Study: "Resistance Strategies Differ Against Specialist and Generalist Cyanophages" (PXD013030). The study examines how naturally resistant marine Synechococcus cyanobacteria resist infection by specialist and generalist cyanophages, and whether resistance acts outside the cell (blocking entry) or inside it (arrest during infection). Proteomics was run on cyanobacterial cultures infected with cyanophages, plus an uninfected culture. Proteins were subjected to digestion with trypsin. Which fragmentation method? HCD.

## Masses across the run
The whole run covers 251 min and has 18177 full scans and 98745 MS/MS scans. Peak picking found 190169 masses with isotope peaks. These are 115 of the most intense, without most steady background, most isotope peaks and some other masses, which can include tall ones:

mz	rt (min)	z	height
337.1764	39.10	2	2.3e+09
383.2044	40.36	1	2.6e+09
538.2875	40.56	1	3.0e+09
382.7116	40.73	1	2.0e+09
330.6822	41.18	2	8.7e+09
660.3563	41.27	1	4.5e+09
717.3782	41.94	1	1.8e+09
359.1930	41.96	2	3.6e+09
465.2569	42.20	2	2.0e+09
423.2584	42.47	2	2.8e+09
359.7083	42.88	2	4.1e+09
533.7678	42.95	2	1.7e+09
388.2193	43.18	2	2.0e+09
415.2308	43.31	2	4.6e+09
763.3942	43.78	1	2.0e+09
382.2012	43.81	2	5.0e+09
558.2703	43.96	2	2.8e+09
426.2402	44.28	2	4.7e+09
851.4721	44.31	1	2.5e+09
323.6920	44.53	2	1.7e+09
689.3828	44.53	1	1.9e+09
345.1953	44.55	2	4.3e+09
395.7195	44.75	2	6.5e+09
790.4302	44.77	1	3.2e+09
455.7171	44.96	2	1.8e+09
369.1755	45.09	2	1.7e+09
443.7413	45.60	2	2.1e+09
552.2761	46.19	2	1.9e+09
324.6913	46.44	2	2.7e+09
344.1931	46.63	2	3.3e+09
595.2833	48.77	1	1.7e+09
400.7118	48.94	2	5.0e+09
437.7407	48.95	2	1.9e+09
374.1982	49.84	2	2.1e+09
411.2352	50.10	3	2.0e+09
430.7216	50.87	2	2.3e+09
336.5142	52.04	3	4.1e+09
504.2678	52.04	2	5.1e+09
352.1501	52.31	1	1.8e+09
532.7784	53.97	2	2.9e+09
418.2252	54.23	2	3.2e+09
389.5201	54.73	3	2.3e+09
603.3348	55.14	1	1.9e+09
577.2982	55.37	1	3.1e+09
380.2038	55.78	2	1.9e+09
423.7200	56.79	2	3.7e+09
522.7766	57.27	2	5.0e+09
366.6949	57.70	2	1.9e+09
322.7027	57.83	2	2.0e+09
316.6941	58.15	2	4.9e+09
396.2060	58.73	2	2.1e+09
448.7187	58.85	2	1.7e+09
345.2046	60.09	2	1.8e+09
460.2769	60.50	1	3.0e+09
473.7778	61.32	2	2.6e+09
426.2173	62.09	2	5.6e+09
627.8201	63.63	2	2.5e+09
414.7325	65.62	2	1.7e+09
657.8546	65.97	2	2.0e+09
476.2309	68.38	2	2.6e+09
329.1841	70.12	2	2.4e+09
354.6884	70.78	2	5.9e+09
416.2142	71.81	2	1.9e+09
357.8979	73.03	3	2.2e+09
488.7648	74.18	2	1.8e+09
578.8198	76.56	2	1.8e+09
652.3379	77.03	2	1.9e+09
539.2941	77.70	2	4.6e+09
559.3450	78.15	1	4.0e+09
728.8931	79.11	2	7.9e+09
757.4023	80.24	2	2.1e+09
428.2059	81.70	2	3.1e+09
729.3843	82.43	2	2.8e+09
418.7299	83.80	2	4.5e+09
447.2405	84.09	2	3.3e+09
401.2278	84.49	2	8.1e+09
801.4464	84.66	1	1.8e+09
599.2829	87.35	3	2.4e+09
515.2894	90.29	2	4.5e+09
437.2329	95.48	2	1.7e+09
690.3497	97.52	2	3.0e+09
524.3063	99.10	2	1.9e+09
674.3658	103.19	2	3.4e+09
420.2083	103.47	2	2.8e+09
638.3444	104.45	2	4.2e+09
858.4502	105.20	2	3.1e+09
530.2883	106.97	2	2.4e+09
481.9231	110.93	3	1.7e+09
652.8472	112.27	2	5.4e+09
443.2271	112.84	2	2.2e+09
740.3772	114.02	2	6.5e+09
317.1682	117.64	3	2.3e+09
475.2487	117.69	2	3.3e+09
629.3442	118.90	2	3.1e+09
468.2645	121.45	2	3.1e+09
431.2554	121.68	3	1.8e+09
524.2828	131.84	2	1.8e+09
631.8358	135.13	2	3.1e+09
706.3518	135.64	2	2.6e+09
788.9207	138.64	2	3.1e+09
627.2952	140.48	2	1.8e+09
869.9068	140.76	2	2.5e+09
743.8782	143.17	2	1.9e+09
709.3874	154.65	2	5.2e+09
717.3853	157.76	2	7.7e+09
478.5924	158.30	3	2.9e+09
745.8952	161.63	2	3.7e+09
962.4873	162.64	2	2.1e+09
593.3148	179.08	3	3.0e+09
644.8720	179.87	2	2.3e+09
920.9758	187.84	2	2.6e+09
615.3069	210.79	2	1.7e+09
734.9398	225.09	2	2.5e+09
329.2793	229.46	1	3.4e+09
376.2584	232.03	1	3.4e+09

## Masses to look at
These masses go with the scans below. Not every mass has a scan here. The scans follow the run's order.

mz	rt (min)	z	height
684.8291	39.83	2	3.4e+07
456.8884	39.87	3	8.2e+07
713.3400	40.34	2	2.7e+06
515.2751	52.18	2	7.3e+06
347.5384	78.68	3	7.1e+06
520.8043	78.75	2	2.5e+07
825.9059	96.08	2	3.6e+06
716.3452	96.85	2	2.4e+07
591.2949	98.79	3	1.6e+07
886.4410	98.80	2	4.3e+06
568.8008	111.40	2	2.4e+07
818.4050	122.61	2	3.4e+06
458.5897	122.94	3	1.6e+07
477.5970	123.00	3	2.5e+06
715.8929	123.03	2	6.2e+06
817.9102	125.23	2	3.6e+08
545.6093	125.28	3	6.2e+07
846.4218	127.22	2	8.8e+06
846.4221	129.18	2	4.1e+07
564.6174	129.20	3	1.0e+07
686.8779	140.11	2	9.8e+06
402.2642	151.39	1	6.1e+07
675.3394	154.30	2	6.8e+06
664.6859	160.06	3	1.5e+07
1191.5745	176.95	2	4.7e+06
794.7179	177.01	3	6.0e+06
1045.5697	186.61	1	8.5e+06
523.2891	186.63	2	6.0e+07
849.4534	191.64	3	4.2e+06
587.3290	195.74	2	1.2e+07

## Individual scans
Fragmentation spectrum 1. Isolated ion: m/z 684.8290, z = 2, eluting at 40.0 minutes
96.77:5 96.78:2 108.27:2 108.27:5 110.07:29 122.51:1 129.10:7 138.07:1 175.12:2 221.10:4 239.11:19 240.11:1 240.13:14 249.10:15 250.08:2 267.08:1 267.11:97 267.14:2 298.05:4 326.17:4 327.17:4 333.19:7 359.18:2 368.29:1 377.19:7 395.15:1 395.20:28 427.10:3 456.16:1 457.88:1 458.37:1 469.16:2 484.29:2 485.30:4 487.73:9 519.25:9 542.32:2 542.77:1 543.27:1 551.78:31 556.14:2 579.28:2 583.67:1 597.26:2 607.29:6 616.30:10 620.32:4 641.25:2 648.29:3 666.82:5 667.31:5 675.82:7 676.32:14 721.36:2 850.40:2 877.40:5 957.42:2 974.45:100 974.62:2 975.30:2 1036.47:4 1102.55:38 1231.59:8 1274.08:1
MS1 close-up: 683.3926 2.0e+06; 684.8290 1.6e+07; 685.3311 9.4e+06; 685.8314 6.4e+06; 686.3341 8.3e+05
Likeliest peptide: HEKPTQEGETGR
Posterior probability: 98%
Other candidates: nothing close
Explained peaks:
96.77 5 unknown
96.78 2 unknown
108.27 2 unknown
108.27 5 unknown
110.07 29 imm H
122.51 1 unknown
129.10 7 unknown
138.07 1 unknown
175.12 2 y1
221.10 4 unknown
239.11 19 a2
240.11 1 a2 isotope
240.13 14 unknown
249.10 15 b2-H2O
250.08 2 unknown
267.08 1 unknown
267.11 97 b2
267.14 2 unknown
298.05 4 unknown
326.17 4 unknown
327.17 4 unknown
333.19 7 y3
359.18 2 unknown
368.29 1 unknown
377.19 7 b3-H2O
395.15 1 unknown
395.20 28 b3
427.10 3 unknown
456.16 1 unknown
457.88 1 unknown
458.37 1 unknown
469.16 2 unknown
484.29 2 unknown
485.30 4 unknown
487.73 9 y9 2+
519.25 9 y5
542.32 2 unknown
542.77 1 y10-H2O 2+
543.27 1 y10-NH3 2+
551.78 31 y10 2+
556.14 2 unknown
579.28 2 unknown
583.67 1 unknown
597.26 2 unknown
607.29 6 y11-H2O 2+
616.30 10 y11 2+
620.32 4 unknown
641.25 2 unknown
648.29 3 y6
666.82 5 unknown
667.31 5 unknown
675.82 7 precursor-H2O 2+
676.32 14 precursor-NH3 2+
721.36 2 b6
850.40 2 b7
877.40 5 y8
957.42 2 y9-NH3
974.45 100 y9
974.62 2 unknown
975.30 2 unknown
1036.47 4 b9
1102.55 38 y10
1231.59 8 y11
1274.08 1 unknown

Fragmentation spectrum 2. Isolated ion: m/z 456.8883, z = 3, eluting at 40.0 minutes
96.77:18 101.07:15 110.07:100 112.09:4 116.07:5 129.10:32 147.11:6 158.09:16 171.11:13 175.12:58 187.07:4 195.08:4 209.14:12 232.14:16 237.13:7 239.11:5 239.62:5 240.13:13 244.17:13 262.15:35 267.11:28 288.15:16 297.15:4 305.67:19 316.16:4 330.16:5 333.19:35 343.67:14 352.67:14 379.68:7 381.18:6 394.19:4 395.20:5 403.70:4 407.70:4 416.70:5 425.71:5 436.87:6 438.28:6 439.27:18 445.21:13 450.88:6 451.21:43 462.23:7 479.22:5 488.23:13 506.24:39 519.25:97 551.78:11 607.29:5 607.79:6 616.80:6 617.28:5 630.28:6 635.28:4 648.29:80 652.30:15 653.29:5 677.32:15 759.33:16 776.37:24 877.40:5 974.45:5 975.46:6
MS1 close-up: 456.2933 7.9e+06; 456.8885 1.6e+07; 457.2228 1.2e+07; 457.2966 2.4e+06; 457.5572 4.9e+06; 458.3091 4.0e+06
The same neutral mass as scan 1, at another charge and at about the same time. Shared peaks include that scan's b3, y1, y3, y5, y6, y8, y9 and y10 2+.
Likeliest peptide: HEKPTQEGETGR
Posterior probability: 99%
Other candidates: nothing close
Explained peaks:
96.77 18 unknown
101.07 15 imm Q
110.07 100 imm H
112.09 4 imm R-NH3
116.07 5 unknown
129.10 32 unknown
147.11 6 unknown
158.09 16 y1-NH3
171.11 13 unknown
175.12 58 y1
187.07 4 internal EG
195.08 4 unknown
209.14 12 unknown
232.14 16 y2
237.13 7 unknown
239.11 5 a2
239.62 5 unknown
240.13 13 unknown
244.17 13 unknown
262.15 35 unknown
267.11 28 b2
288.15 16 b5-H2O 2+
297.15 4 b5 2+
305.67 19 unknown
316.16 4 y3-NH3
330.16 5 unknown
333.19 35 y3
343.67 14 unknown
352.67 14 b6-NH3 2+
379.68 7 y7-H2O 2+
381.18 6 unknown
394.19 4 unknown
395.20 5 b3
403.70 4 unknown
407.70 4 unknown
416.70 5 b7-H2O 2+
425.71 5 b7 2+
436.87 6 unknown
438.28 6 unknown
439.27 18 unknown
445.21 13 y4-NH3
450.88 6 precursor-H2O 3+
451.21 43 precursor-NH3 3+
462.23 7 y4
479.22 5 y9-NH3 2+
488.23 13 unknown
506.24 39 unknown
519.25 97 y5
551.78 11 y10 2+
607.29 5 y11-H2O 2+
607.79 6 y11-NH3 2+
616.80 6 unknown
617.28 5 unknown
630.28 6 y6-H2O
635.28 4 unknown
648.29 80 y6
652.30 15 unknown
653.29 5 unknown
677.32 15 unknown
759.33 16 y7-NH3
776.37 24 unknown
877.40 5 y8
974.45 5 y9
975.46 6 y9 isotope

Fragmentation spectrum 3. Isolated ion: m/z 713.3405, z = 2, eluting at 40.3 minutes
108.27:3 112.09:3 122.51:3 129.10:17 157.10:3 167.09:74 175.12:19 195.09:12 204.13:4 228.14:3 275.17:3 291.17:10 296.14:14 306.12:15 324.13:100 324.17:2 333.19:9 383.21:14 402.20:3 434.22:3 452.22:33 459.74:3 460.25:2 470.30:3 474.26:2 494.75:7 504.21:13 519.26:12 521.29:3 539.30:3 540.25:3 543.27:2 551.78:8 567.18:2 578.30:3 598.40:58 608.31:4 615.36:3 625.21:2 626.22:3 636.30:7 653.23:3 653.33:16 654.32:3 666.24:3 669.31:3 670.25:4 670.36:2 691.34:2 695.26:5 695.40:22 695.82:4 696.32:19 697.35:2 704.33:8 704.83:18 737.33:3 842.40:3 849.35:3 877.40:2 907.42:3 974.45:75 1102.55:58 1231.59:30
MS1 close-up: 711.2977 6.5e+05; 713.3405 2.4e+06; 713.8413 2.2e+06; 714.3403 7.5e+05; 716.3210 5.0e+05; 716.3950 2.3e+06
Relative to scan 1, this peptide measures about 57.02 Da heavier. Shared peaks include that scan's y1, y3, y5, y8, y9, y10, y10 2+ and y11. Moved by the same mass: scan 1's b2 to 324.13, b3 to 452.22, b7 to 907.42.
Likeliest peptide: (+57.02)-HEKPTQEGETGR
Posterior probability: 55%
Other candidates: H(+57.02)EKPTQEGETGR [35%]
Positional isomers that this scan does not fully resolve.
Explained peaks (best match):
108.27 3 unknown
112.09 3 imm R-NH3
122.51 3 unknown
129.10 17 unknown
157.10 3 unknown
167.09 74 a1
175.12 19 y1
195.09 12 b1
204.13 4 unknown
228.14 3 unknown
275.17 3 unknown
291.17 10 unknown
296.14 14 a2
306.12 15 b2-H2O
324.13 100 b2
324.17 2 unknown
333.19 9 y3
383.21 14 unknown
402.20 3 unknown
434.22 3 b3-H2O
452.22 33 b3
459.74 3 unknown
460.25 2 unknown
470.30 3 unknown
474.26 2 unknown
494.75 7 unknown
504.21 13 unknown
519.26 12 y5
521.29 3 unknown
539.30 3 unknown
540.25 3 unknown
543.27 2 unknown
551.78 8 y10 2+
567.18 2 unknown
578.30 3 unknown
598.40 58 unknown
608.31 4 unknown
615.36 3 unknown
625.21 2 unknown
626.22 3 unknown
636.30 7 unknown
653.23 3 unknown
653.33 16 unknown
654.32 3 unknown
666.24 3 unknown
669.31 3 unknown
670.25 4 unknown
670.36 2 unknown
691.34 2 unknown
695.26 5 unknown
695.40 22 unknown
695.82 4 unknown
696.32 19 unknown
697.35 2 unknown
704.33 8 precursor-H2O 2+
704.83 18 precursor-NH3 2+
737.33 3 unknown
842.40 3 unknown
849.35 3 unknown
877.40 2 y8
907.42 3 b7
974.45 75 y9
1102.55 58 y10
1231.59 30 y11

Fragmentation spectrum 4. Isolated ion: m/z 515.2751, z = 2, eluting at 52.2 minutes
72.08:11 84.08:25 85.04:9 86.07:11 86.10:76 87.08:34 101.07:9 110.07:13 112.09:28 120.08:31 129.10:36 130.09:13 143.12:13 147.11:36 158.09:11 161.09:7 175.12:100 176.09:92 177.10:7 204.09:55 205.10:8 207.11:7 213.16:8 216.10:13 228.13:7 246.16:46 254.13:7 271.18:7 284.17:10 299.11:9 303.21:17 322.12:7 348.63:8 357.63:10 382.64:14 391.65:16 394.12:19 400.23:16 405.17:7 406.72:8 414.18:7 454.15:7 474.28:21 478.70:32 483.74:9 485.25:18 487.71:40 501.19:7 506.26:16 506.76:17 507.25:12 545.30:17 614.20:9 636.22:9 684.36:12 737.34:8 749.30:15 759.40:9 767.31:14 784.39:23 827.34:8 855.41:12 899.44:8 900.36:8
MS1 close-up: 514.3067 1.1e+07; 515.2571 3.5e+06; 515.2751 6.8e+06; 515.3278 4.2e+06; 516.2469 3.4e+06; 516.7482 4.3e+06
Likeliest peptide: (+57.02)-GRVDGLEAR
Posterior probability: 40%
Other candidates: other [60%]
Explained peaks:
72.08 11 imm V
84.08 25 unknown
85.04 9 unknown
86.07 11 unknown
86.10 76 imm L/I
87.08 34 unknown
101.07 9 unknown
110.07 13 unknown
112.09 28 imm R-NH3
120.08 31 unknown
129.10 36 unknown
130.09 13 unknown
143.12 13 unknown
147.11 36 unknown
158.09 11 y1-NH3
161.09 7 unknown
175.12 100 y1
176.09 92 unknown
177.10 7 unknown
204.09 55 unknown
205.10 8 unknown
207.11 7 unknown
213.16 8 unknown
216.10 13 unknown
228.13 7 unknown
246.16 46 y2
254.13 7 b2-NH3
271.18 7 unknown
284.17 10 unknown
299.11 9 unknown
303.21 17 unknown
322.12 7 unknown
348.63 8 unknown
357.63 10 unknown
382.64 14 unknown
391.65 16 unknown
394.12 19 unknown
400.23 16 unknown
405.17 7 unknown
406.72 8 unknown
414.18 7 unknown
454.15 7 unknown
474.28 21 unknown
478.70 32 unknown
483.74 9 unknown
485.25 18 b4
487.71 40 unknown
501.19 7 unknown
506.26 16 unknown
506.76 17 precursor-NH3 2+
507.25 12 unknown
545.30 17 y5
614.20 9 unknown
636.22 9 unknown
684.36 12 unknown
737.34 8 unknown
749.30 15 unknown
759.40 9 y7
767.31 14 unknown
784.39 23 b7
827.34 8 unknown
855.41 12 unknown
899.44 8 unknown
900.36 8 unknown

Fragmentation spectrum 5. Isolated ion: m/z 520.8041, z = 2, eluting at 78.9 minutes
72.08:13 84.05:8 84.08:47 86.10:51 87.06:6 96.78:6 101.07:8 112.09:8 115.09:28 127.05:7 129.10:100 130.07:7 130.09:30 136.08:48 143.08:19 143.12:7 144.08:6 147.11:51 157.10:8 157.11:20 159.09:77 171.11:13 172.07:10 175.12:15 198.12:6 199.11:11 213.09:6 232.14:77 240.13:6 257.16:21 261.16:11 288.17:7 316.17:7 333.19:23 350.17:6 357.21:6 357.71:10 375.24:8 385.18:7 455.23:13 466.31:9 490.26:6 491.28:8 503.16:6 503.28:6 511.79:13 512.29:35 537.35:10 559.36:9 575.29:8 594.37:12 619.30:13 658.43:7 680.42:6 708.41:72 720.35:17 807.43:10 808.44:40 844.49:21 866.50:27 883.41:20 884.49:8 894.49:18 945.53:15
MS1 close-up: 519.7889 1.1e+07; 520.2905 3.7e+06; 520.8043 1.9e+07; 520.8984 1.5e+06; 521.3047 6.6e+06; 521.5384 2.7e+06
Likeliest peptide: RPVIAGNWK
Posterior probability: 99%
Other candidates: nothing close
Explained peaks:
72.08 13 imm V
84.05 8 unknown
84.08 47 imm K-NH3
86.10 51 imm L/I
87.06 6 imm N
96.78 6 unknown
101.07 8 unknown
112.09 8 imm R-NH3
115.09 28 unknown
127.05 7 unknown
129.10 100 y1-H2O
130.07 7 unknown
130.09 30 y1-NH3
136.08 48 unknown
143.08 19 unknown
143.12 7 unknown
144.08 6 unknown
147.11 51 y1
157.10 8 unknown
157.11 20 unknown
159.09 77 imm W
171.11 13 unknown
172.07 10 unknown
175.12 15 unknown
198.12 6 unknown
199.11 11 unknown
213.09 6 unknown
232.14 77 unknown
240.13 6 unknown
257.16 21 unknown
261.16 11 unknown
288.17 7 unknown
316.17 7 y2-NH3
333.19 23 y2
350.17 6 unknown
357.21 6 unknown
357.71 10 unknown
375.24 8 unknown
385.18 7 unknown
455.23 13 unknown
466.31 9 b4
490.26 6 unknown
491.28 8 unknown
503.16 6 unknown
503.28 6 unknown
511.79 13 precursor-H2O 2+
512.29 35 precursor-NH3 2+
537.35 10 b5
559.36 9 unknown
575.29 8 y5
594.37 12 b6
619.30 13 unknown
658.43 7 unknown
680.42 6 a7
708.41 72 b7
720.35 17 unknown
807.43 10 unknown
808.44 40 unknown
844.49 21 unknown
866.50 27 a8
883.41 20 unknown
884.49 8 y8
894.49 18 b8
945.53 15 unknown

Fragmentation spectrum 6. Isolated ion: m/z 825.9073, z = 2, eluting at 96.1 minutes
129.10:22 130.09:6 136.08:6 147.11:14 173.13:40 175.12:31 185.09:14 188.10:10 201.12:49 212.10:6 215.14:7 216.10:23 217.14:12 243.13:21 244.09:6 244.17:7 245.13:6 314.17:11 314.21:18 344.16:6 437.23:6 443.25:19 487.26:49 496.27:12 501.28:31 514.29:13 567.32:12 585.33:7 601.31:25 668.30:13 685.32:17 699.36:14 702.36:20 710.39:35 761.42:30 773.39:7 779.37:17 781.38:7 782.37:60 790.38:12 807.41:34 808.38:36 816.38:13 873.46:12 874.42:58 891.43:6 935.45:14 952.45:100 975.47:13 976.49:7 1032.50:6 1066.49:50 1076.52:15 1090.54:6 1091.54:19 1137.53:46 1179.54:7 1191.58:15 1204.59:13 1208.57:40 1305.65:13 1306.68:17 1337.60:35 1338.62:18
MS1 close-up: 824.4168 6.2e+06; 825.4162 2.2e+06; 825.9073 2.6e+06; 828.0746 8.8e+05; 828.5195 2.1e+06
Likeliest peptide: no reliable match

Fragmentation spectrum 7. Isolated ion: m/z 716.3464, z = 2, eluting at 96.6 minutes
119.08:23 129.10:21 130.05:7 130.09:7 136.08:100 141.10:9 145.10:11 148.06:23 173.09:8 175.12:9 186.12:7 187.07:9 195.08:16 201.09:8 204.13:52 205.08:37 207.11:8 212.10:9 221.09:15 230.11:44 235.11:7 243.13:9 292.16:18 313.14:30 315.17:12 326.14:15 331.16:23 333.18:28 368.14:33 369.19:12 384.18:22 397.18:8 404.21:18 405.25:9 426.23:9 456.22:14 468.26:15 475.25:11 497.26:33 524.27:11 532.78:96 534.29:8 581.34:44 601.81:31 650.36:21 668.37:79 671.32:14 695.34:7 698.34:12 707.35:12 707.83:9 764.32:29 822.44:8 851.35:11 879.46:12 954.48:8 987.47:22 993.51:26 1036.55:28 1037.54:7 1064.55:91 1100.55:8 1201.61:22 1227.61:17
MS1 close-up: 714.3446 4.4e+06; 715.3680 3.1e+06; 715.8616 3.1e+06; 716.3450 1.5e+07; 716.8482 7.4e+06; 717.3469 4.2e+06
Likeliest peptide: RPDVISPGGNAYGE
Posterior probability: 99%
Other candidates: nothing close
Explained peaks:
119.08 23 unknown
129.10 21 unknown
130.05 7 y1-H2O
130.09 7 unknown
136.08 100 imm Y
141.10 9 unknown
145.10 11 unknown
148.06 23 y1
173.09 8 unknown
175.12 9 unknown
186.12 7 unknown
187.07 9 y2-H2O
195.08 16 unknown
201.09 8 unknown
204.13 52 unknown
205.08 37 y2
207.11 8 internal AY-CO
212.10 9 internal PGG
221.09 15 internal YG
230.11 44 unknown
235.11 7 internal AY
243.13 9 unknown
292.16 18 unknown
313.14 30 unknown
315.17 12 unknown
326.14 15 internal PGGN
331.16 23 unknown
333.18 28 unknown
368.14 33 y3
369.19 12 b3
384.18 22 unknown
397.18 8 internal PGGNA
404.21 18 unknown
405.25 9 unknown
426.23 9 unknown
456.22 14 unknown
468.26 15 b4
475.25 11 unknown
497.26 33 b10 2+
524.27 11 b11-NH3 2+
532.78 96 b11 2+
534.29 8 unknown
581.34 44 b5
601.81 31 unknown
650.36 21 b6-H2O
668.37 79 b6
671.32 14 unknown
695.34 7 unknown
698.34 12 unknown
707.35 12 unknown
707.83 9 precursor-NH3 2+
764.32 29 y8
822.44 8 b8
851.35 11 y9
879.46 12 b9
954.48 8 unknown
987.47 22 unknown
993.51 26 b10
1036.55 28 a11
1037.54 7 unknown
1064.55 91 b11
1100.55 8 unknown
1201.61 22 unknown
1227.61 17 b12

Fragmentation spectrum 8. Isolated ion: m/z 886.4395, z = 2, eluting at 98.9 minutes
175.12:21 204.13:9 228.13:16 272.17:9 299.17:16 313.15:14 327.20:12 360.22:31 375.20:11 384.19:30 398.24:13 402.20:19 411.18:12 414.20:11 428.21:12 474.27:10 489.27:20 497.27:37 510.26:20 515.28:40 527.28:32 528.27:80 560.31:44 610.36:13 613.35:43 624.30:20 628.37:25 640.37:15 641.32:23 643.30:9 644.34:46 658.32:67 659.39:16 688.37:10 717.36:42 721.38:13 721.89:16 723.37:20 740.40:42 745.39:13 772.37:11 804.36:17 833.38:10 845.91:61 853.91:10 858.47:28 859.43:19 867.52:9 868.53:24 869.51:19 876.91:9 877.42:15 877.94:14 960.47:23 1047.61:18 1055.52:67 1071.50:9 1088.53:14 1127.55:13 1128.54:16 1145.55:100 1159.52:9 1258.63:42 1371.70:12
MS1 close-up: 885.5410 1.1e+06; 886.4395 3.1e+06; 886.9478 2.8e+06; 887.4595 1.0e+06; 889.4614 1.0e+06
Likeliest peptide: FGVAVQDPETDQGRPR
Posterior probability: 90%
Other candidates: nothing close
Explained peaks:
175.12 21 y1
204.13 9 unknown
228.13 16 internal GVA
272.17 9 y2
299.17 16 internal AVQ
313.15 14 unknown
327.20 12 internal GVAV
360.22 31 unknown
375.20 11 b4
384.19 30 unknown
398.24 13 internal VAVQ
402.20 19 unknown
411.18 12 unknown
414.20 11 internal AVQD
428.21 12 unknown
474.27 10 b5
489.27 20 unknown
497.27 37 unknown
510.26 20 unknown
515.28 40 unknown
527.28 32 unknown
528.27 80 y9 2+
560.31 44 unknown
610.36 13 unknown
613.35 43 y5
624.30 20 unknown
628.37 25 unknown
640.37 15 unknown
641.32 23 unknown
643.30 9 unknown
644.34 46 unknown
658.32 67 unknown
659.39 16 unknown
688.37 10 unknown
717.36 42 b7
721.38 13 unknown
721.89 16 unknown
723.37 20 unknown
740.40 42 unknown
745.39 13 unknown
772.37 11 unknown
804.36 17 unknown
833.38 10 unknown
845.91 61 unknown
853.91 10 unknown
858.47 28 unknown
859.43 19 unknown
867.52 9 unknown
868.53 24 unknown
869.51 19 unknown
876.91 9 unknown
877.42 15 unknown
877.94 14 unknown
960.47 23 unknown
1047.61 18 unknown
1055.52 67 y9
1071.50 9 unknown
1088.53 14 unknown
1127.55 13 unknown
1128.54 16 unknown
1145.55 100 unknown
1159.52 9 b11
1258.63 42 unknown
1371.70 12 unknown

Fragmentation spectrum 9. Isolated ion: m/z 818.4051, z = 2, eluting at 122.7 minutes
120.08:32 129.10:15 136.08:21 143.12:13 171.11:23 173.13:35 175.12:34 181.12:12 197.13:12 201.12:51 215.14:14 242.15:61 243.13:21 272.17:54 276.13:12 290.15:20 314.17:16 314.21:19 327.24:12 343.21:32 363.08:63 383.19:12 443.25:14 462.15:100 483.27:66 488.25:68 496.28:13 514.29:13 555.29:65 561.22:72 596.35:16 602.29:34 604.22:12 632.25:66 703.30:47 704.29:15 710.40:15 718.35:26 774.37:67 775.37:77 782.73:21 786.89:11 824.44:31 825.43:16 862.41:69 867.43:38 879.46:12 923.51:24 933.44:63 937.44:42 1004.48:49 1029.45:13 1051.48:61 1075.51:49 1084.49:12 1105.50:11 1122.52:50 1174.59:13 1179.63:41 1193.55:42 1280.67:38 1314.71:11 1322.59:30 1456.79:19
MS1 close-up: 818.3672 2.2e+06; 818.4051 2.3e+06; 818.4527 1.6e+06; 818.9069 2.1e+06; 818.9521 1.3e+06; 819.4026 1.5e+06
Likeliest peptide: SIIEAANYATNPTN(+0.98)R
Posterior probability: 98%
Other candidates: nothing close
Explained peaks:
120.08 32 unknown
129.10 15 unknown
136.08 21 imm Y
143.12 13 unknown
171.11 23 unknown
173.13 35 a2
175.12 34 y1
181.12 12 unknown
197.13 12 unknown
201.12 51 b2
215.14 14 unknown
242.15 61 unknown
243.13 21 unknown
272.17 54 unknown
276.13 12 unknown
290.15 20 y2
314.17 16 internal IEA
314.21 19 b3
327.24 12 unknown
343.21 32 unknown
363.08 63 unknown
383.19 12 unknown
443.25 14 b4
462.15 100 unknown
483.27 66 unknown
488.25 68 y4
496.28 13 b5-H2O
514.29 13 b5
555.29 65 unknown
561.22 72 unknown
596.35 16 unknown
602.29 34 y5
604.22 12 unknown
632.25 66 unknown
703.30 47 unknown
704.29 15 unknown
710.40 15 unknown
718.35 26 y13 2+
774.37 67 y7
775.37 77 unknown
782.73 21 unknown
786.89 11 unknown
824.44 31 unknown
825.43 16 unknown
862.41 69 unknown
867.43 38 unknown
879.46 12 unknown
923.51 24 unknown
933.44 63 unknown
937.44 42 y8
1004.48 49 unknown
1029.45 13 unknown
1051.48 61 y9
1075.51 49 unknown
1084.49 12 unknown
1105.50 11 y10-NH3
1122.52 50 y10
1174.59 13 unknown
1179.63 41 unknown
1193.55 42 y11
1280.67 38 unknown
1314.71 11 unknown
1322.59 30 y12
1456.79 19 unknown

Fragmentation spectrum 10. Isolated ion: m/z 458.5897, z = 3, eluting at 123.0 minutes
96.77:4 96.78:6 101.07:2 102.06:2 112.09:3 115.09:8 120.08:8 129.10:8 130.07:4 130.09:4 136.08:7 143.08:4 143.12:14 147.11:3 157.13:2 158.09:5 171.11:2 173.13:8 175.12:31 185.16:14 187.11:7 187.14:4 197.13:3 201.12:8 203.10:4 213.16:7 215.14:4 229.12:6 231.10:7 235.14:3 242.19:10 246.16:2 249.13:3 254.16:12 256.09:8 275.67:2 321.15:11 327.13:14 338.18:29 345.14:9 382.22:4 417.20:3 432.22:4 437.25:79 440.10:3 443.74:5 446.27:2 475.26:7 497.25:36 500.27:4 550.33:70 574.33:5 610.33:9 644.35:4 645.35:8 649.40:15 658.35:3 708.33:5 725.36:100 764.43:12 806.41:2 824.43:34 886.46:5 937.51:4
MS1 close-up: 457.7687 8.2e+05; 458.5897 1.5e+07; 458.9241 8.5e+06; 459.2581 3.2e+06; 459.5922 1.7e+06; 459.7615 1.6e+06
Likeliest peptide: RPQDLDVIVYR
Posterior probability: 99%
Other candidates: nothing close
Explained peaks:
96.77 4 unknown
96.78 6 unknown
101.07 2 imm Q
102.06 2 unknown
112.09 3 imm R-NH3
115.09 8 unknown
120.08 8 unknown
129.10 8 unknown
130.07 4 unknown
130.09 4 unknown
136.08 7 imm Y
143.08 4 unknown
143.12 14 unknown
147.11 3 unknown
157.13 2 unknown
158.09 5 y1-NH3
171.11 2 unknown
173.13 8 unknown
175.12 31 y1
185.16 14 internal VI-CO
187.11 7 unknown
187.14 4 unknown
197.13 3 unknown
201.12 8 internal DL-CO
203.10 4 unknown
213.16 7 internal VI
215.14 4 unknown
229.12 6 internal DL
231.10 7 unknown
235.14 3 unknown
242.19 10 unknown
246.16 2 unknown
249.13 3 b4 2+
254.16 12 b2
256.09 8 unknown
275.67 2 y4 2+
321.15 11 y2-NH3
327.13 14 unknown
338.18 29 y2
345.14 9 unknown
382.22 4 b3
417.20 3 unknown
432.22 4 unknown
437.25 79 y3
440.10 3 unknown
443.74 5 unknown
446.27 2 unknown
475.26 7 unknown
497.25 36 b4
500.27 4 unknown
550.33 70 y4
574.33 5 unknown
610.33 9 b5
644.35 4 unknown
645.35 8 unknown
649.40 15 y5
658.35 3 unknown
708.33 5 b6-NH3
725.36 100 b6
764.43 12 y6
806.41 2 b7-H2O
824.43 34 b7
886.46 5 unknown
937.51 4 b8

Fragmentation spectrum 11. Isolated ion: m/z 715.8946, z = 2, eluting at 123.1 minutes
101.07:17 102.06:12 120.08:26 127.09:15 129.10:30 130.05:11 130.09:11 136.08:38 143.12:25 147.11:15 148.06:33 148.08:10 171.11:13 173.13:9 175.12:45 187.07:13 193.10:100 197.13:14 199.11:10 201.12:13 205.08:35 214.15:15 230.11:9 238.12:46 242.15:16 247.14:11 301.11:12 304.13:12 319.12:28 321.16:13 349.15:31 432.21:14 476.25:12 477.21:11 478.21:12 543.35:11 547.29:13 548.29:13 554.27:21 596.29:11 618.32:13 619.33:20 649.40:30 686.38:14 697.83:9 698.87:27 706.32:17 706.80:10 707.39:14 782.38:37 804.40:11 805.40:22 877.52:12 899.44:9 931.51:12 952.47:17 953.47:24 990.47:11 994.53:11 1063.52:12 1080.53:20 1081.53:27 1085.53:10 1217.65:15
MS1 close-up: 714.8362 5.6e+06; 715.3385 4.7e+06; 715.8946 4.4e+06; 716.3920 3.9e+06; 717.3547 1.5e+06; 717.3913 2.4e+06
Against scan 10, the neutral mass is about 57.03 Da heavier. Shared peaks include scan 10's y1 and y5. Moved by the same mass: that scan's b4 to 554.27, b6 to 782.38, b8 to 994.53.
Likeliest peptide: (+57.02)-RPQDLDVIVYR
Posterior probability: 85%
Other candidates: other [15%]
Explained peaks:
101.07 17 imm Q
102.06 12 unknown
120.08 26 unknown
127.09 15 unknown
129.10 30 unknown
130.05 11 unknown
130.09 11 unknown
136.08 38 imm Y
143.12 25 unknown
147.11 15 unknown
148.06 33 unknown
148.08 10 unknown
171.11 13 unknown
173.13 9 unknown
175.12 45 y1
187.07 13 unknown
193.10 100 unknown
197.13 14 unknown
199.11 10 unknown
201.12 13 unknown
205.08 35 unknown
214.15 15 unknown
230.11 9 unknown
238.12 46 unknown
242.15 16 unknown
247.14 11 unknown
301.11 12 unknown
304.13 12 unknown
319.12 28 unknown
321.16 13 y2-NH3
349.15 31 unknown
432.21 14 unknown
476.25 12 unknown
477.21 11 unknown
478.21 12 unknown
543.35 11 unknown
547.29 13 unknown
548.29 13 unknown
554.27 21 b4
596.29 11 unknown
618.32 13 unknown
619.33 20 unknown
649.40 30 y5
686.38 14 unknown
697.83 9 unknown
698.87 27 unknown
706.32 17 unknown
706.80 10 unknown
707.39 14 unknown
782.38 37 b6
804.40 11 unknown
805.40 22 unknown
877.52 12 y7
899.44 9 unknown
931.51 12 unknown
952.47 17 unknown
953.47 24 unknown
990.47 11 unknown
994.53 11 b8
1063.52 12 unknown
1080.53 20 unknown
1081.53 27 unknown
1085.53 10 unknown
1217.65 15 y10

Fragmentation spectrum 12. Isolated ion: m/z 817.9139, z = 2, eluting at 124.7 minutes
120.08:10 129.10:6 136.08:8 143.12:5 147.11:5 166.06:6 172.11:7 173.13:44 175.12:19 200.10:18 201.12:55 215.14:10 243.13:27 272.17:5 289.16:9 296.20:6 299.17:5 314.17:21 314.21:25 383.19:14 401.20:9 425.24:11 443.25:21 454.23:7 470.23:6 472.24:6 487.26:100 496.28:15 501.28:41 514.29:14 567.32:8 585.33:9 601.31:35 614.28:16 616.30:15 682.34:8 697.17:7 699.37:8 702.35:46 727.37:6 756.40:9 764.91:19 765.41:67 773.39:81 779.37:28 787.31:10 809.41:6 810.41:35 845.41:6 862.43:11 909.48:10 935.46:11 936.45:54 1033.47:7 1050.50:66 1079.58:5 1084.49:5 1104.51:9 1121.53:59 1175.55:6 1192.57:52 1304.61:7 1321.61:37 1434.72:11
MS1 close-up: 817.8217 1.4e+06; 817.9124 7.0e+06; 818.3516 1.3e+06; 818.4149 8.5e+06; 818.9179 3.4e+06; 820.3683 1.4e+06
Against scan 9, the neutral mass is about 0.98 Da lighter. Shared peaks include scan 9's b2, b3, b4, b5 and y1. Shifted by that mass: scan 9's y2 to 289.16, y4 to 487.26, y5 to 601.31, y7 to 773.39, y8 to 936.45.
Likeliest peptide: SIIEAANYATNPTNR
Posterior probability: 99%
Other candidates: nothing close
Explained peaks:
120.08 10 unknown
129.10 6 unknown
136.08 8 imm Y
143.12 5 unknown
147.11 5 unknown
166.06 6 unknown
172.11 7 unknown
173.13 44 a2
175.12 19 y1
200.10 18 unknown
201.12 55 b2
215.14 10 internal IE-CO
243.13 27 internal IE
272.17 5 unknown
289.16 9 y2
296.20 6 b3-H2O
299.17 5 unknown
314.17 21 internal IEA
314.21 25 b3
383.19 14 unknown
401.20 9 unknown
425.24 11 b4-H2O
443.25 21 b4
454.23 7 unknown
470.23 6 y4-NH3
472.24 6 unknown
487.26 100 y4
496.28 15 b5-H2O
501.28 41 unknown
514.29 14 b5
567.32 8 unknown
585.33 9 b6
601.31 35 y5
614.28 16 unknown
616.30 15 unknown
682.34 8 b7-NH3
697.17 7 unknown
699.37 8 b7
702.35 46 y6
727.37 6 unknown
756.40 9 unknown
764.91 19 unknown
765.41 67 unknown
773.39 81 y7
779.37 28 unknown
787.31 10 unknown
809.41 6 unknown
810.41 35 unknown
845.41 6 unknown
862.43 11 b8
909.48 10 unknown
935.46 11 unknown
936.45 54 y8
1033.47 7 y9-NH3
1050.50 66 y9
1079.58 5 unknown
1084.49 5 unknown
1104.51 9 y10-NH3
1121.53 59 y10
1175.55 6 y11-NH3
1192.57 52 y11
1304.61 7 unknown
1321.61 37 y12
1434.72 11 unknown

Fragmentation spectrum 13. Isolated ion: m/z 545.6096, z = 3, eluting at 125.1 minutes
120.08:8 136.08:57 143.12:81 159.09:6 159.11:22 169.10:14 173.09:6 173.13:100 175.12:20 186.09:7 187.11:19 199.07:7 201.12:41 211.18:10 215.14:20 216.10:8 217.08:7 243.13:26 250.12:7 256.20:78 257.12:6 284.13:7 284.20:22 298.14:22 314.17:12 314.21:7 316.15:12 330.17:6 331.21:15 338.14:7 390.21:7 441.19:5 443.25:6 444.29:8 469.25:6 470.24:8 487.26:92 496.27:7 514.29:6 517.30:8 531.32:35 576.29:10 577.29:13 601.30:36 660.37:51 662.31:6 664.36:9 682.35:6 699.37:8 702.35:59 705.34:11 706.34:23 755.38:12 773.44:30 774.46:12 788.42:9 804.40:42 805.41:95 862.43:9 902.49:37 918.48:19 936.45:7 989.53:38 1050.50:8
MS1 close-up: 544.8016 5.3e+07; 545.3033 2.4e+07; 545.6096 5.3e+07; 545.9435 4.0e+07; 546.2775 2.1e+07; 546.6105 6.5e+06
The same neutral mass as scan 12, at another charge and at about the same time. The peaks in common include scan 12's b7, b8, y1, y4, y5, y6, y8 and y9.
Likeliest peptide: SIIEAANYATNPTNR
Posterior probability: 99%
Other candidates: nothing close
Explained peaks:
120.08 8 unknown
136.08 57 imm Y
143.12 81 unknown
159.09 6 unknown
159.11 22 unknown
169.10 14 unknown
173.09 6 unknown
173.13 100 a2
175.12 20 y1
186.09 7 unknown
187.11 19 unknown
199.07 7 unknown
201.12 41 b2
211.18 10 unknown
215.14 20 unknown
216.10 8 unknown
217.08 7 unknown
243.13 26 unknown
250.12 7 unknown
256.20 78 unknown
257.12 6 internal AAN
284.13 7 unknown
284.20 22 unknown
298.14 22 unknown
314.17 12 internal IEA
314.21 7 b3
316.15 12 unknown
330.17 6 unknown
331.21 15 unknown
338.14 7 unknown
390.21 7 y3
441.19 5 unknown
443.25 6 b4
444.29 8 unknown
469.25 6 y4-H2O
470.24 8 y4-NH3
487.26 92 y4
496.27 7 b5-H2O
514.29 6 b5
517.30 8 unknown
531.32 35 unknown
576.29 10 unknown
577.29 13 unknown
601.30 36 y5
660.37 51 unknown
662.31 6 unknown
664.36 9 unknown
682.35 6 unknown
699.37 8 b7
702.35 59 y6
705.34 11 unknown
706.34 23 unknown
755.38 12 y7-H2O
773.44 30 unknown
774.46 12 unknown
788.42 9 unknown
804.40 42 unknown
805.41 95 unknown
862.43 9 b8
902.49 37 unknown
918.48 19 unknown
936.45 7 y8
989.53 38 unknown
1050.50 8 y9
Likely interfering peptide: VSELESLGVR/2 at m/z 544.80, with b2 187.11, b3 316.15, y3 331.21, y4 444.29, y5 531.32, y6 660.37, y8 902.49, y9 989.53

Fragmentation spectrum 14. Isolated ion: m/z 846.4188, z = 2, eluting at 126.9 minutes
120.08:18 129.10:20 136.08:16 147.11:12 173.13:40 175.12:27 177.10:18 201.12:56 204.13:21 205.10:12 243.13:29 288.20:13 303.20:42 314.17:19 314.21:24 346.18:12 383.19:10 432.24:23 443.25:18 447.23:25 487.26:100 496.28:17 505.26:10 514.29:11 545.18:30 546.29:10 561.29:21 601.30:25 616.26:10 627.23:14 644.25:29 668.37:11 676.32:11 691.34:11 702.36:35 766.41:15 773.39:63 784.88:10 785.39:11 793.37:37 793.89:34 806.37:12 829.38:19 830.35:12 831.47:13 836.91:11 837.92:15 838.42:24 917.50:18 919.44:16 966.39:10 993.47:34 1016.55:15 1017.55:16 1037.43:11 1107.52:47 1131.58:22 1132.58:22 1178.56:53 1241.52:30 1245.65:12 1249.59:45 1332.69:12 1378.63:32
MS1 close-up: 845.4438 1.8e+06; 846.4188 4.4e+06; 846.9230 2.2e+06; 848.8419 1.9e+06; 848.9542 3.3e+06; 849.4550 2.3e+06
Likeliest peptide: not identified

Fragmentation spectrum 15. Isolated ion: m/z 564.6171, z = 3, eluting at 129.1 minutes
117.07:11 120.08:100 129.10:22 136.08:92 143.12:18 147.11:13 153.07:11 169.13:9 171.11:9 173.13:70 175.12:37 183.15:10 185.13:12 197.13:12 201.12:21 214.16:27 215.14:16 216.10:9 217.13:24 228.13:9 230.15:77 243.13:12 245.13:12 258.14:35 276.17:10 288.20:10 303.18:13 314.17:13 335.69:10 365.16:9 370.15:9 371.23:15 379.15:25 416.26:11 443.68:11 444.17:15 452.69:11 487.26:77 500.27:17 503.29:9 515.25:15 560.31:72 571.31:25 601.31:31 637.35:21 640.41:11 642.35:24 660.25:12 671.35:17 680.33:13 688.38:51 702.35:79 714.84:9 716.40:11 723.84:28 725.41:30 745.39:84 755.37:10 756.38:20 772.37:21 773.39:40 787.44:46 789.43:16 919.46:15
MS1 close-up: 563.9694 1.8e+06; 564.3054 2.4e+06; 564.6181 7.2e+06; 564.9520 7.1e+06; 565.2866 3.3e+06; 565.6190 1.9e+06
Compared with scan 12, this peptide measures about 57.02 Da heavier. Recurring here: that scan's y1, y4, y5, y6 and y7. Shifted by that mass: that scan's b2 to 258.14, b3 to 371.23, b4 to 500.27, b5 to 571.31, b6 to 642.35.
Likeliest peptide: (+57.02)-SIIEAANYATNPTNR
Posterior probability: 60%
Other candidates: other [40%]
Explained peaks:
117.07 11 a1
120.08 100 unknown
129.10 22 unknown
136.08 92 imm Y
143.12 18 unknown
147.11 13 unknown
153.07 11 unknown
169.13 9 unknown
171.11 9 unknown
173.13 70 unknown
175.12 37 y1
183.15 10 unknown
185.13 12 unknown
197.13 12 unknown
201.12 21 unknown
214.16 27 unknown
215.14 16 unknown
216.10 9 unknown
217.13 24 unknown
228.13 9 unknown
230.15 77 a2
243.13 12 unknown
245.13 12 unknown
258.14 35 b2
276.17 10 unknown
288.20 10 unknown
303.18 13 unknown
314.17 13 internal IEA
335.69 10 unknown
365.16 9 unknown
370.15 9 unknown
371.23 15 b3
379.15 25 unknown
416.26 11 unknown
443.68 11 unknown
444.17 15 unknown
452.69 11 unknown
487.26 77 y4
500.27 17 b4
503.29 9 unknown
515.25 15 unknown
560.31 72 unknown
571.31 25 b5
601.31 31 y5
637.35 21 unknown
640.41 11 unknown
642.35 24 b6
660.25 12 unknown
671.35 17 unknown
680.33 13 unknown
688.38 51 unknown
702.35 79 y6
714.84 9 unknown
716.40 11 unknown
723.84 28 unknown
725.41 30 unknown
745.39 84 unknown
755.37 10 unknown
756.38 20 b7
772.37 21 unknown
773.39 40 y7
787.44 46 unknown
789.43 16 unknown
919.46 15 b8

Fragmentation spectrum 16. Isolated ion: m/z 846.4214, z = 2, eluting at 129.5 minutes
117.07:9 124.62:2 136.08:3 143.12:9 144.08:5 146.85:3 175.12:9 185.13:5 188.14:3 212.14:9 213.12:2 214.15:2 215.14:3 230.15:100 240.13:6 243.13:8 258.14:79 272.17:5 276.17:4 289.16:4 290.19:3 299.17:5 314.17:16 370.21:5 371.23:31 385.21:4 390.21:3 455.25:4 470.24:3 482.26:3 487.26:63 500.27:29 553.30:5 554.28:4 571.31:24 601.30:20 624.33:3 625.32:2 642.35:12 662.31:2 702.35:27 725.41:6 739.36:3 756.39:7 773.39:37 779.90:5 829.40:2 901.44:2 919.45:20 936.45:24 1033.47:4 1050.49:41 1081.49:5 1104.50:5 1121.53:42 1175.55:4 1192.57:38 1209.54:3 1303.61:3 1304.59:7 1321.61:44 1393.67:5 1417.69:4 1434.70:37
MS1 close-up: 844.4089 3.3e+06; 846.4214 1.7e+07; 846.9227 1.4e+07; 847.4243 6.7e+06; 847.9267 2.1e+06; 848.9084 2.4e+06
Likeliest peptide: (+57.02)-SIIEAANYATNPTNR
Posterior probability: 40%
Other candidates: other [60%]
Explained peaks:
117.07 9 a1
124.62 2 unknown
136.08 3 imm Y
143.12 9 unknown
144.08 5 unknown
146.85 3 unknown
175.12 9 y1
185.13 5 unknown
188.14 3 unknown
212.14 9 unknown
213.12 2 unknown
214.15 2 unknown
215.14 3 internal IE-CO
230.15 100 a2
240.13 6 b2-H2O
243.13 8 internal IE
258.14 79 b2
272.17 5 unknown
276.17 4 unknown
289.16 4 y2
290.19 3 unknown
299.17 5 unknown
314.17 16 internal IEA
370.21 5 unknown
371.23 31 b3
385.21 4 internal IEAA
390.21 3 y3
455.25 4 unknown
470.24 3 y4-NH3
482.26 3 b4-H2O
487.26 63 y4
500.27 29 b4
553.30 5 b5-H2O
554.28 4 unknown
571.31 24 b5
601.30 20 y5
624.33 3 b6-H2O
625.32 2 unknown
642.35 12 b6
662.31 2 unknown
702.35 27 y6
725.41 6 unknown
739.36 3 b7-NH3
756.39 7 b7
773.39 37 y7
779.90 5 unknown
829.40 2 unknown
901.44 2 b8-H2O
919.45 20 b8
936.45 24 y8
1033.47 4 y9-NH3
1050.49 41 y9
1081.49 5 unknown
1104.50 5 y10-NH3
1121.53 42 y10
1175.55 4 y11-NH3
1192.57 38 y11
1209.54 3 unknown
1303.61 3 y12-H2O
1304.59 7 y12-NH3
1321.61 44 y12
1393.67 5 unknown
1417.69 4 unknown
1434.70 37 y13

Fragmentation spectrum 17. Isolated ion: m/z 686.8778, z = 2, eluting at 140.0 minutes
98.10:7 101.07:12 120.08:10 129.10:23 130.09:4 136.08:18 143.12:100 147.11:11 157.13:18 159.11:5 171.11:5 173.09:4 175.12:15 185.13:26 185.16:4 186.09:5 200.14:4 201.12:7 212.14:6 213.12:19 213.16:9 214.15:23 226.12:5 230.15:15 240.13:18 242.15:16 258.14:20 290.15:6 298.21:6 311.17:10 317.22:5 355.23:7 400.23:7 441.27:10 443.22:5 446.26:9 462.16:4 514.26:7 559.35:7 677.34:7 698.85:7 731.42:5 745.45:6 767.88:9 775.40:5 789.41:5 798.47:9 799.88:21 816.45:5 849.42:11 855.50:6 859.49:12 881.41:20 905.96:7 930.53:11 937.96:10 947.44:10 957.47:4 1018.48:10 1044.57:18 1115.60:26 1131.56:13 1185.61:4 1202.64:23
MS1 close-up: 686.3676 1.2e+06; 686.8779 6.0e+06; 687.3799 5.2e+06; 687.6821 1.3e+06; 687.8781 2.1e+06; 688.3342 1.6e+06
Likeliest peptide: (+57.02)-LSANANSVLEAVK
Posterior probability: 85%
Other candidates: other [15%]
Explained peaks:
98.10 7 unknown
101.07 12 unknown
120.08 10 unknown
129.10 23 y1-H2O
130.09 4 y1-NH3
136.08 18 unknown
143.12 100 a1
147.11 11 y1
157.13 18 unknown
159.11 5 unknown
171.11 5 b1
173.09 4 unknown
175.12 15 unknown
185.13 26 unknown
185.16 4 internal VL-CO
186.09 5 internal AN
200.14 4 unknown
201.12 7 unknown
212.14 6 unknown
213.12 19 unknown
213.16 9 internal VL
214.15 23 unknown
226.12 5 unknown
230.15 15 a2
240.13 18 b2-H2O
242.15 16 unknown
258.14 20 b2
290.15 6 unknown
298.21 6 unknown
311.17 10 b3-H2O
317.22 5 y3
355.23 7 unknown
400.23 7 unknown
441.27 10 unknown
443.22 5 b4
446.26 9 y4
462.16 4 unknown
514.26 7 b5
559.35 7 y5
677.34 7 unknown
698.85 7 unknown
731.42 5 unknown
745.45 6 y7
767.88 9 unknown
775.40 5 unknown
789.41 5 unknown
798.47 9 unknown
799.88 21 unknown
816.45 5 unknown
849.42 11 unknown
855.50 6 unknown
859.49 12 y8
881.41 20 unknown
905.96 7 unknown
930.53 11 y9
937.96 10 unknown
947.44 10 unknown
957.47 4 unknown
1018.48 10 unknown
1044.57 18 y10
1115.60 26 y11
1131.56 13 unknown
1185.61 4 y12-NH3
1202.64 23 y12

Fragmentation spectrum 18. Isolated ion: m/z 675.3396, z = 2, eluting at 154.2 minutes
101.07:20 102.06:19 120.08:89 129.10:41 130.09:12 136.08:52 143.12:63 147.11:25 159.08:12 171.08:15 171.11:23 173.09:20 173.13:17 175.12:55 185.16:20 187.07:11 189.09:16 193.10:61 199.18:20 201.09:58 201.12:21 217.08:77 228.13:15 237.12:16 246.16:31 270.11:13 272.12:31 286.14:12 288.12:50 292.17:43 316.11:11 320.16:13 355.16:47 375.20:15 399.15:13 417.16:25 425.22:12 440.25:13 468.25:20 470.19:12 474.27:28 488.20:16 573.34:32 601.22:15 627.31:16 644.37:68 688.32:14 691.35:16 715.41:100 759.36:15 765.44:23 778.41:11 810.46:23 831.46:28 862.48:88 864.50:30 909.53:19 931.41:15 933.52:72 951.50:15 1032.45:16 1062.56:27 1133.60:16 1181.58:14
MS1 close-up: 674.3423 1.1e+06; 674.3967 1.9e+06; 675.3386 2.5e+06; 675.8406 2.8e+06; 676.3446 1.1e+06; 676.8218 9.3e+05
Likeliest peptide: TDAEAFAAVVEAR
Posterior probability: 99%
Other candidates: nothing close
Explained peaks:
101.07 20 unknown
102.06 19 imm E
120.08 89 imm F
129.10 41 unknown
130.09 12 unknown
136.08 52 unknown
143.12 63 internal AV-CO
147.11 25 unknown
159.08 12 internal DA-CO
171.08 15 unknown
171.11 23 internal AV
173.09 20 internal AE-CO
173.13 17 unknown
175.12 55 y1
185.16 20 unknown
187.07 11 internal DA
189.09 16 a2
193.10 61 unknown
199.18 20 unknown
201.09 58 internal AE
201.12 21 unknown
217.08 77 b2
228.13 15 unknown
237.12 16 unknown
246.16 31 y2
270.11 13 b3-H2O
272.12 31 internal AEA
286.14 12 unknown
288.12 50 b3
292.17 43 unknown
316.11 11 internal DAE
320.16 13 unknown
355.16 47 unknown
375.20 15 y3
399.15 13 b4-H2O
417.16 25 b4
425.22 12 unknown
440.25 13 unknown
468.25 20 unknown
470.19 12 b5-H2O
474.27 28 y4
488.20 16 b5
573.34 32 y5
601.22 15 unknown
627.31 16 unknown
644.37 68 y6
688.32 14 unknown
691.35 16 unknown
715.41 100 y7
759.36 15 unknown
765.44 23 unknown
778.41 11 unknown
810.46 23 unknown
831.46 28 unknown
862.48 88 y8
864.50 30 unknown
909.53 19 unknown
931.41 15 unknown
933.52 72 y9
951.50 15 unknown
1032.45 16 unknown
1062.56 27 y10
1133.60 16 y11
1181.58 14 unknown

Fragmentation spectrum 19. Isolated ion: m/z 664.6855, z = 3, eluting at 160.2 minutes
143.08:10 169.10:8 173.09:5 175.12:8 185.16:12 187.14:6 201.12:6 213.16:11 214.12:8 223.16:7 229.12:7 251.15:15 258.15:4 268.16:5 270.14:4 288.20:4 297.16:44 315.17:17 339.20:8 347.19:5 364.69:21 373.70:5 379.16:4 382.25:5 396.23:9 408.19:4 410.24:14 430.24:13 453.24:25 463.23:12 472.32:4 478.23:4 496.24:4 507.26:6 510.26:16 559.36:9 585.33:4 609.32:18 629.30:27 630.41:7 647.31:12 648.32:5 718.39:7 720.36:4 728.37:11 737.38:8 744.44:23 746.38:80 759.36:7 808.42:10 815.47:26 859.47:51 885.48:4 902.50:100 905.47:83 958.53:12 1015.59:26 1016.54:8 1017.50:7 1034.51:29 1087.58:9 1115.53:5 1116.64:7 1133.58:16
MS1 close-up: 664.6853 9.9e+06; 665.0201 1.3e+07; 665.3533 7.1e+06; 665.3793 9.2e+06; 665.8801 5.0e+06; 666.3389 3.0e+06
Likeliest peptide: HLPDPSVLVEPAQVYAEK
Posterior probability: 99%
Other candidates: nothing close
Explained peaks:
143.08 10 unknown
169.10 8 internal PA
173.09 5 unknown
175.12 8 unknown
185.16 12 internal VL-CO
187.14 6 unknown
201.12 6 internal VE-CO
213.16 11 internal VL
214.12 8 unknown
223.16 7 a2
229.12 7 internal VE
251.15 15 b2
258.15 4 y2-H2O
268.16 5 unknown
270.14 4 unknown
288.20 4 unknown
297.16 44 internal PAQ
315.17 17 unknown
339.20 8 unknown
347.19 5 y3
364.69 21 b7-H2O 2+
373.70 5 b7 2+
379.16 4 unknown
382.25 5 unknown
396.23 9 unknown
408.19 4 unknown
410.24 14 unknown
430.24 13 b8 2+
453.24 25 y8 2+
463.23 12 b4
472.32 4 unknown
478.23 4 unknown
496.24 4 internal PDPSV
507.26 6 unknown
510.26 16 y4
559.36 9 unknown
585.33 4 unknown
609.32 18 y5
629.30 27 b6-H2O
630.41 7 unknown
647.31 12 unknown
648.32 5 unknown
718.39 7 a7
720.36 4 y6-NH3
728.37 11 b7-H2O
737.38 8 y6
744.44 23 unknown
746.38 80 b7
759.36 7 unknown
808.42 10 y7
815.47 26 unknown
859.47 51 b8
885.48 4 unknown
902.50 100 unknown
905.47 83 y8
958.53 12 b9
1015.59 26 unknown
1016.54 8 unknown
1017.50 7 unknown
1034.51 29 y9
1087.58 9 b10
1115.53 5 unknown
1116.64 7 unknown
1133.58 16 y10

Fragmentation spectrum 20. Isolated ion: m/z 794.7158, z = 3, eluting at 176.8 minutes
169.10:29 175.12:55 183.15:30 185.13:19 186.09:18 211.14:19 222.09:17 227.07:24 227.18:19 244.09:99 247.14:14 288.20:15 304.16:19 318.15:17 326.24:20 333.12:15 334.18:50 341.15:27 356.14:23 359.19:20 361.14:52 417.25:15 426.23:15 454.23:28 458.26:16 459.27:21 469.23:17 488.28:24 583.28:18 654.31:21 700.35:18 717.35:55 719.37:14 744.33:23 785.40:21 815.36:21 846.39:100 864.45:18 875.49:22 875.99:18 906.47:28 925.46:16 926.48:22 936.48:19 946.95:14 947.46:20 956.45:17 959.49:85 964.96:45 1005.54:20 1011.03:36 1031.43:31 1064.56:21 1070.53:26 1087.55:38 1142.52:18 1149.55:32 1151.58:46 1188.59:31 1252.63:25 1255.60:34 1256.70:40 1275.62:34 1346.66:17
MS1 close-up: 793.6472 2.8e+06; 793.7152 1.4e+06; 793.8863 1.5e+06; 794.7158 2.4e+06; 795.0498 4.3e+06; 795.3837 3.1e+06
Likeliest peptide: DQPLPEELNASTQLENDALER
Posterior probability: 99%
Other candidates: nothing close
Explained peaks:
169.10 29 unknown
175.12 55 y1
183.15 30 internal PL-CO
185.13 19 internal AL
186.09 18 internal NA
211.14 19 internal PL
222.09 17 unknown
227.07 24 b2-NH3
227.18 19 unknown
244.09 99 b2
247.14 14 unknown
288.20 15 unknown
304.16 19 y2
318.15 17 unknown
326.24 20 unknown
333.12 15 unknown
334.18 50 unknown
341.15 27 b3
356.14 23 internal PEE
359.19 20 unknown
361.14 52 unknown
417.25 15 y3
426.23 15 a4
454.23 28 b4
458.26 16 unknown
459.27 21 unknown
469.23 17 internal LPEE
488.28 24 y4
583.28 18 internal PEELN
654.31 21 internal PEELNA
700.35 18 unknown
717.35 55 y6
719.37 14 unknown
744.33 23 unknown
785.40 21 unknown
815.36 21 unknown
846.39 100 y7
864.45 18 unknown
875.49 22 unknown
875.99 18 unknown
906.47 28 unknown
925.46 16 unknown
926.48 22 unknown
936.48 19 unknown
946.95 14 unknown
947.46 20 unknown
956.45 17 y17-NH3 2+
959.49 85 y8
964.96 45 y17 2+
1005.54 20 unknown
1011.03 36 unknown
1031.43 31 unknown
1064.56 21 unknown
1070.53 26 unknown
1087.55 38 y9
1142.52 18 unknown
1149.55 32 unknown
1151.58 46 unknown
1188.59 31 y10
1252.63 25 unknown
1255.60 34 unknown
1256.70 40 unknown
1275.62 34 y11
1346.66 17 y12

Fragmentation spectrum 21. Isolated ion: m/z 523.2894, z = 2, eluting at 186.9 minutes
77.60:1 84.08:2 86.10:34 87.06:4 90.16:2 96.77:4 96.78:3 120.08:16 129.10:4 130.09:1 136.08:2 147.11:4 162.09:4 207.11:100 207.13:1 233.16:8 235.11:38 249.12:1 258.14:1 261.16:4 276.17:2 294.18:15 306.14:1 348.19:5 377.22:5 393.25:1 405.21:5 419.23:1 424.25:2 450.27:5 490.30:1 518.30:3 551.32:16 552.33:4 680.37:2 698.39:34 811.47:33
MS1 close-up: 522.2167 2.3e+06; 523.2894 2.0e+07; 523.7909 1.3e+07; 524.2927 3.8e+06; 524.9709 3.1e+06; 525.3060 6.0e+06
Likeliest peptide: SFIFTGVFK
Posterior probability: 99%
Other candidates: nothing close
Explained peaks:
77.60 1 unknown
84.08 2 imm K-NH3
86.10 34 imm L/I
87.06 4 unknown
90.16 2 unknown
96.77 4 unknown
96.78 3 unknown
120.08 16 imm F
129.10 4 y1-H2O
130.09 1 y1-NH3
136.08 2 unknown
147.11 4 y1
162.09 4 unknown
207.11 100 a2
207.13 1 unknown
233.16 8 internal FI-CO
235.11 38 b2
249.12 1 internal FT
258.14 1 internal TGV
261.16 4 internal FI
276.17 2 y2-H2O
294.18 15 y2
306.14 1 internal FTG
348.19 5 b3
377.22 5 unknown
393.25 1 y3
405.21 5 internal FTGV
419.23 1 internal IFTG
424.25 2 unknown
450.27 5 y4
490.30 1 unknown
518.30 3 unknown
551.32 16 y5
552.33 4 unknown
680.37 2 y6-H2O
698.39 34 y6
811.47 33 y7

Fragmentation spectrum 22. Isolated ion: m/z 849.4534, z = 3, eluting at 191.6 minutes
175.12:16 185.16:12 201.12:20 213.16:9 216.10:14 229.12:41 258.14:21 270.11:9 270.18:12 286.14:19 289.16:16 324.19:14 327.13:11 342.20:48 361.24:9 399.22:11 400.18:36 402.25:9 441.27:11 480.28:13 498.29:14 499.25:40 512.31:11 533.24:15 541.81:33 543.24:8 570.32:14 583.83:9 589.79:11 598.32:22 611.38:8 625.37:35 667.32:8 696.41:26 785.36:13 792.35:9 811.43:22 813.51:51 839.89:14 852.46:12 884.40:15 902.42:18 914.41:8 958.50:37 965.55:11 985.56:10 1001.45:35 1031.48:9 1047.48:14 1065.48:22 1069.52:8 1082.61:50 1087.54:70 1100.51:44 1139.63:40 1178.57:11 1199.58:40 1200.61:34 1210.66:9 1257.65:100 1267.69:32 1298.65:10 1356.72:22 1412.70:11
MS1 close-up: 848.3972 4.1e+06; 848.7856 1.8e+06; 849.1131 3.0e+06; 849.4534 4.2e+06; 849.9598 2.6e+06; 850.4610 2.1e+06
Likeliest peptide: TNAEQTGTVYLVGAGPGDPELLTLK via the M+2 peak
Posterior probability: 90%
Other candidates: nothing close
Explained peaks:
175.12 16 unknown
185.16 12 unknown
201.12 20 unknown
213.16 9 unknown
216.10 14 b2
229.12 41 unknown
258.14 21 internal GTV
270.11 9 b3-NH3
270.18 12 internal LVG
286.14 19 unknown
289.16 16 unknown
324.19 14 unknown
327.13 11 internal GPGD
342.20 48 unknown
361.24 9 y3
399.22 11 unknown
400.18 36 unknown
402.25 9 unknown
441.27 11 unknown
480.28 13 unknown
498.29 14 unknown
499.25 40 unknown
512.31 11 unknown
533.24 15 unknown
541.81 33 y10 2+
543.24 8 unknown
570.32 14 y11 2+
583.83 9 unknown
589.79 11 unknown
598.32 22 unknown
611.38 8 unknown
625.37 35 unknown
667.32 8 unknown
696.41 26 unknown
785.36 13 unknown
792.35 9 unknown
811.43 22 unknown
813.51 51 y7
839.89 14 unknown
852.46 12 unknown
884.40 15 b9-H2O
902.42 18 b9
914.41 8 unknown
958.50 37 unknown
965.55 11 unknown
985.56 10 y9
1001.45 35 unknown
1031.48 9 unknown
1047.48 14 b10-H2O
1065.48 22 b10
1069.52 8 unknown
1082.61 50 y10
1087.54 70 unknown
1100.51 44 unknown
1139.63 40 y11
1178.57 11 b11
1199.58 40 unknown
1200.61 34 unknown
1210.66 9 y12
1257.65 100 unknown
1267.69 32 y13
1298.65 10 unknown
1356.72 22 unknown
1412.70 11 unknown

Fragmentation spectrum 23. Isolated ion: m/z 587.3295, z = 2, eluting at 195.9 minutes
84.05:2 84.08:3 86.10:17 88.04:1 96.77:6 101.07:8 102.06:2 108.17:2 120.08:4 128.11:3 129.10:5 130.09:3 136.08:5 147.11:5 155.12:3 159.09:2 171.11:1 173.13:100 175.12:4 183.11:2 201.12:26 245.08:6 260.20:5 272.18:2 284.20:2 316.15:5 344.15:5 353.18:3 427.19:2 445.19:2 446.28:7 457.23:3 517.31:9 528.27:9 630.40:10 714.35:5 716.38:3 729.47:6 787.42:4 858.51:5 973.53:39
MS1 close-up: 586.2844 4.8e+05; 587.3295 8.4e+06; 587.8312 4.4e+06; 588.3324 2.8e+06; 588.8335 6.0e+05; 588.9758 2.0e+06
Likeliest peptide: TVDEVLAWIK
Posterior probability: 99%
Other candidates: nothing close
Explained peaks:
84.05 2 imm E-H2O
84.08 3 imm K-NH3
86.10 17 imm L/I
88.04 1 imm D
96.77 6 unknown
101.07 8 unknown
102.06 2 imm E
108.17 2 unknown
120.08 4 unknown
128.11 3 unknown
129.10 5 y1-H2O
130.09 3 y1-NH3
136.08 5 unknown
147.11 5 y1
155.12 3 unknown
159.09 2 imm W
171.11 1 unknown
173.13 100 a2
175.12 4 unknown
183.11 2 b2-H2O
201.12 26 b2
245.08 6 internal DE
260.20 5 y2
272.18 2 unknown
284.20 2 internal VLA
316.15 5 b3
344.15 5 internal VDE
353.18 3 unknown
427.19 2 b4-H2O
445.19 2 b4
446.28 7 y3
457.23 3 internal DEVL
517.31 9 y4
528.27 9 unknown
630.40 10 y5
714.35 5 unknown
716.38 3 unknown
729.47 6 y6
787.42 4 unknown
858.51 5 y7
973.53 39 y8

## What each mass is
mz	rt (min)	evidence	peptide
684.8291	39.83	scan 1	HEKPTQEGETGR
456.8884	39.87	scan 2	HEKPTQEGETGR
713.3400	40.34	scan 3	(+57.02)-HEKPTQEGETGR (site uncertain)
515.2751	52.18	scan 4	(+57.02)-GRVDGLEAR (only a guess)
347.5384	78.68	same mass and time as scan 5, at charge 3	RPVIAGNWK
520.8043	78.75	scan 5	RPVIAGNWK
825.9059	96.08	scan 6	not assigned
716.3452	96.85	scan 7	RPDVISPGGNAYGE
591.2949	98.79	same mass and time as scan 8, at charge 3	FGVAVQDPETDQGRPR
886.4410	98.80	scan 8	FGVAVQDPETDQGRPR
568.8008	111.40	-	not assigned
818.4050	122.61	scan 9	SIIEAANYATNPTN(+0.98)R
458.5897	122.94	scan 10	RPQDLDVIVYR
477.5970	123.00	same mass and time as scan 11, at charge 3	(+57.02)-RPQDLDVIVYR
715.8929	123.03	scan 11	(+57.02)-RPQDLDVIVYR
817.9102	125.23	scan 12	SIIEAANYATNPTNR
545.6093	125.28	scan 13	SIIEAANYATNPTNR
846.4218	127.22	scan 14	not assigned
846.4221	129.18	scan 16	(+57.02)-SIIEAANYATNPTNR (only a guess)
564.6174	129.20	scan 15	(+57.02)-SIIEAANYATNPTNR (uncertain)
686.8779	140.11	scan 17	(+57.02)-LSANANSVLEAVK
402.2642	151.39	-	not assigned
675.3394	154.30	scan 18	TDAEAFAAVVEAR
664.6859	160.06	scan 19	HLPDPSVLVEPAQVYAEK
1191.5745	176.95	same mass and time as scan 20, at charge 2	DQPLPEELNASTQLENDALER
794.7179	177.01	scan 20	DQPLPEELNASTQLENDALER
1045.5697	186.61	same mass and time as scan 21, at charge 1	SFIFTGVFK
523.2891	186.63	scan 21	SFIFTGVFK
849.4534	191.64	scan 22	TNAEQTGTVYLVGAGPGDPELLTLK via the M+2 peak
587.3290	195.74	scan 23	TVDEVLAWIK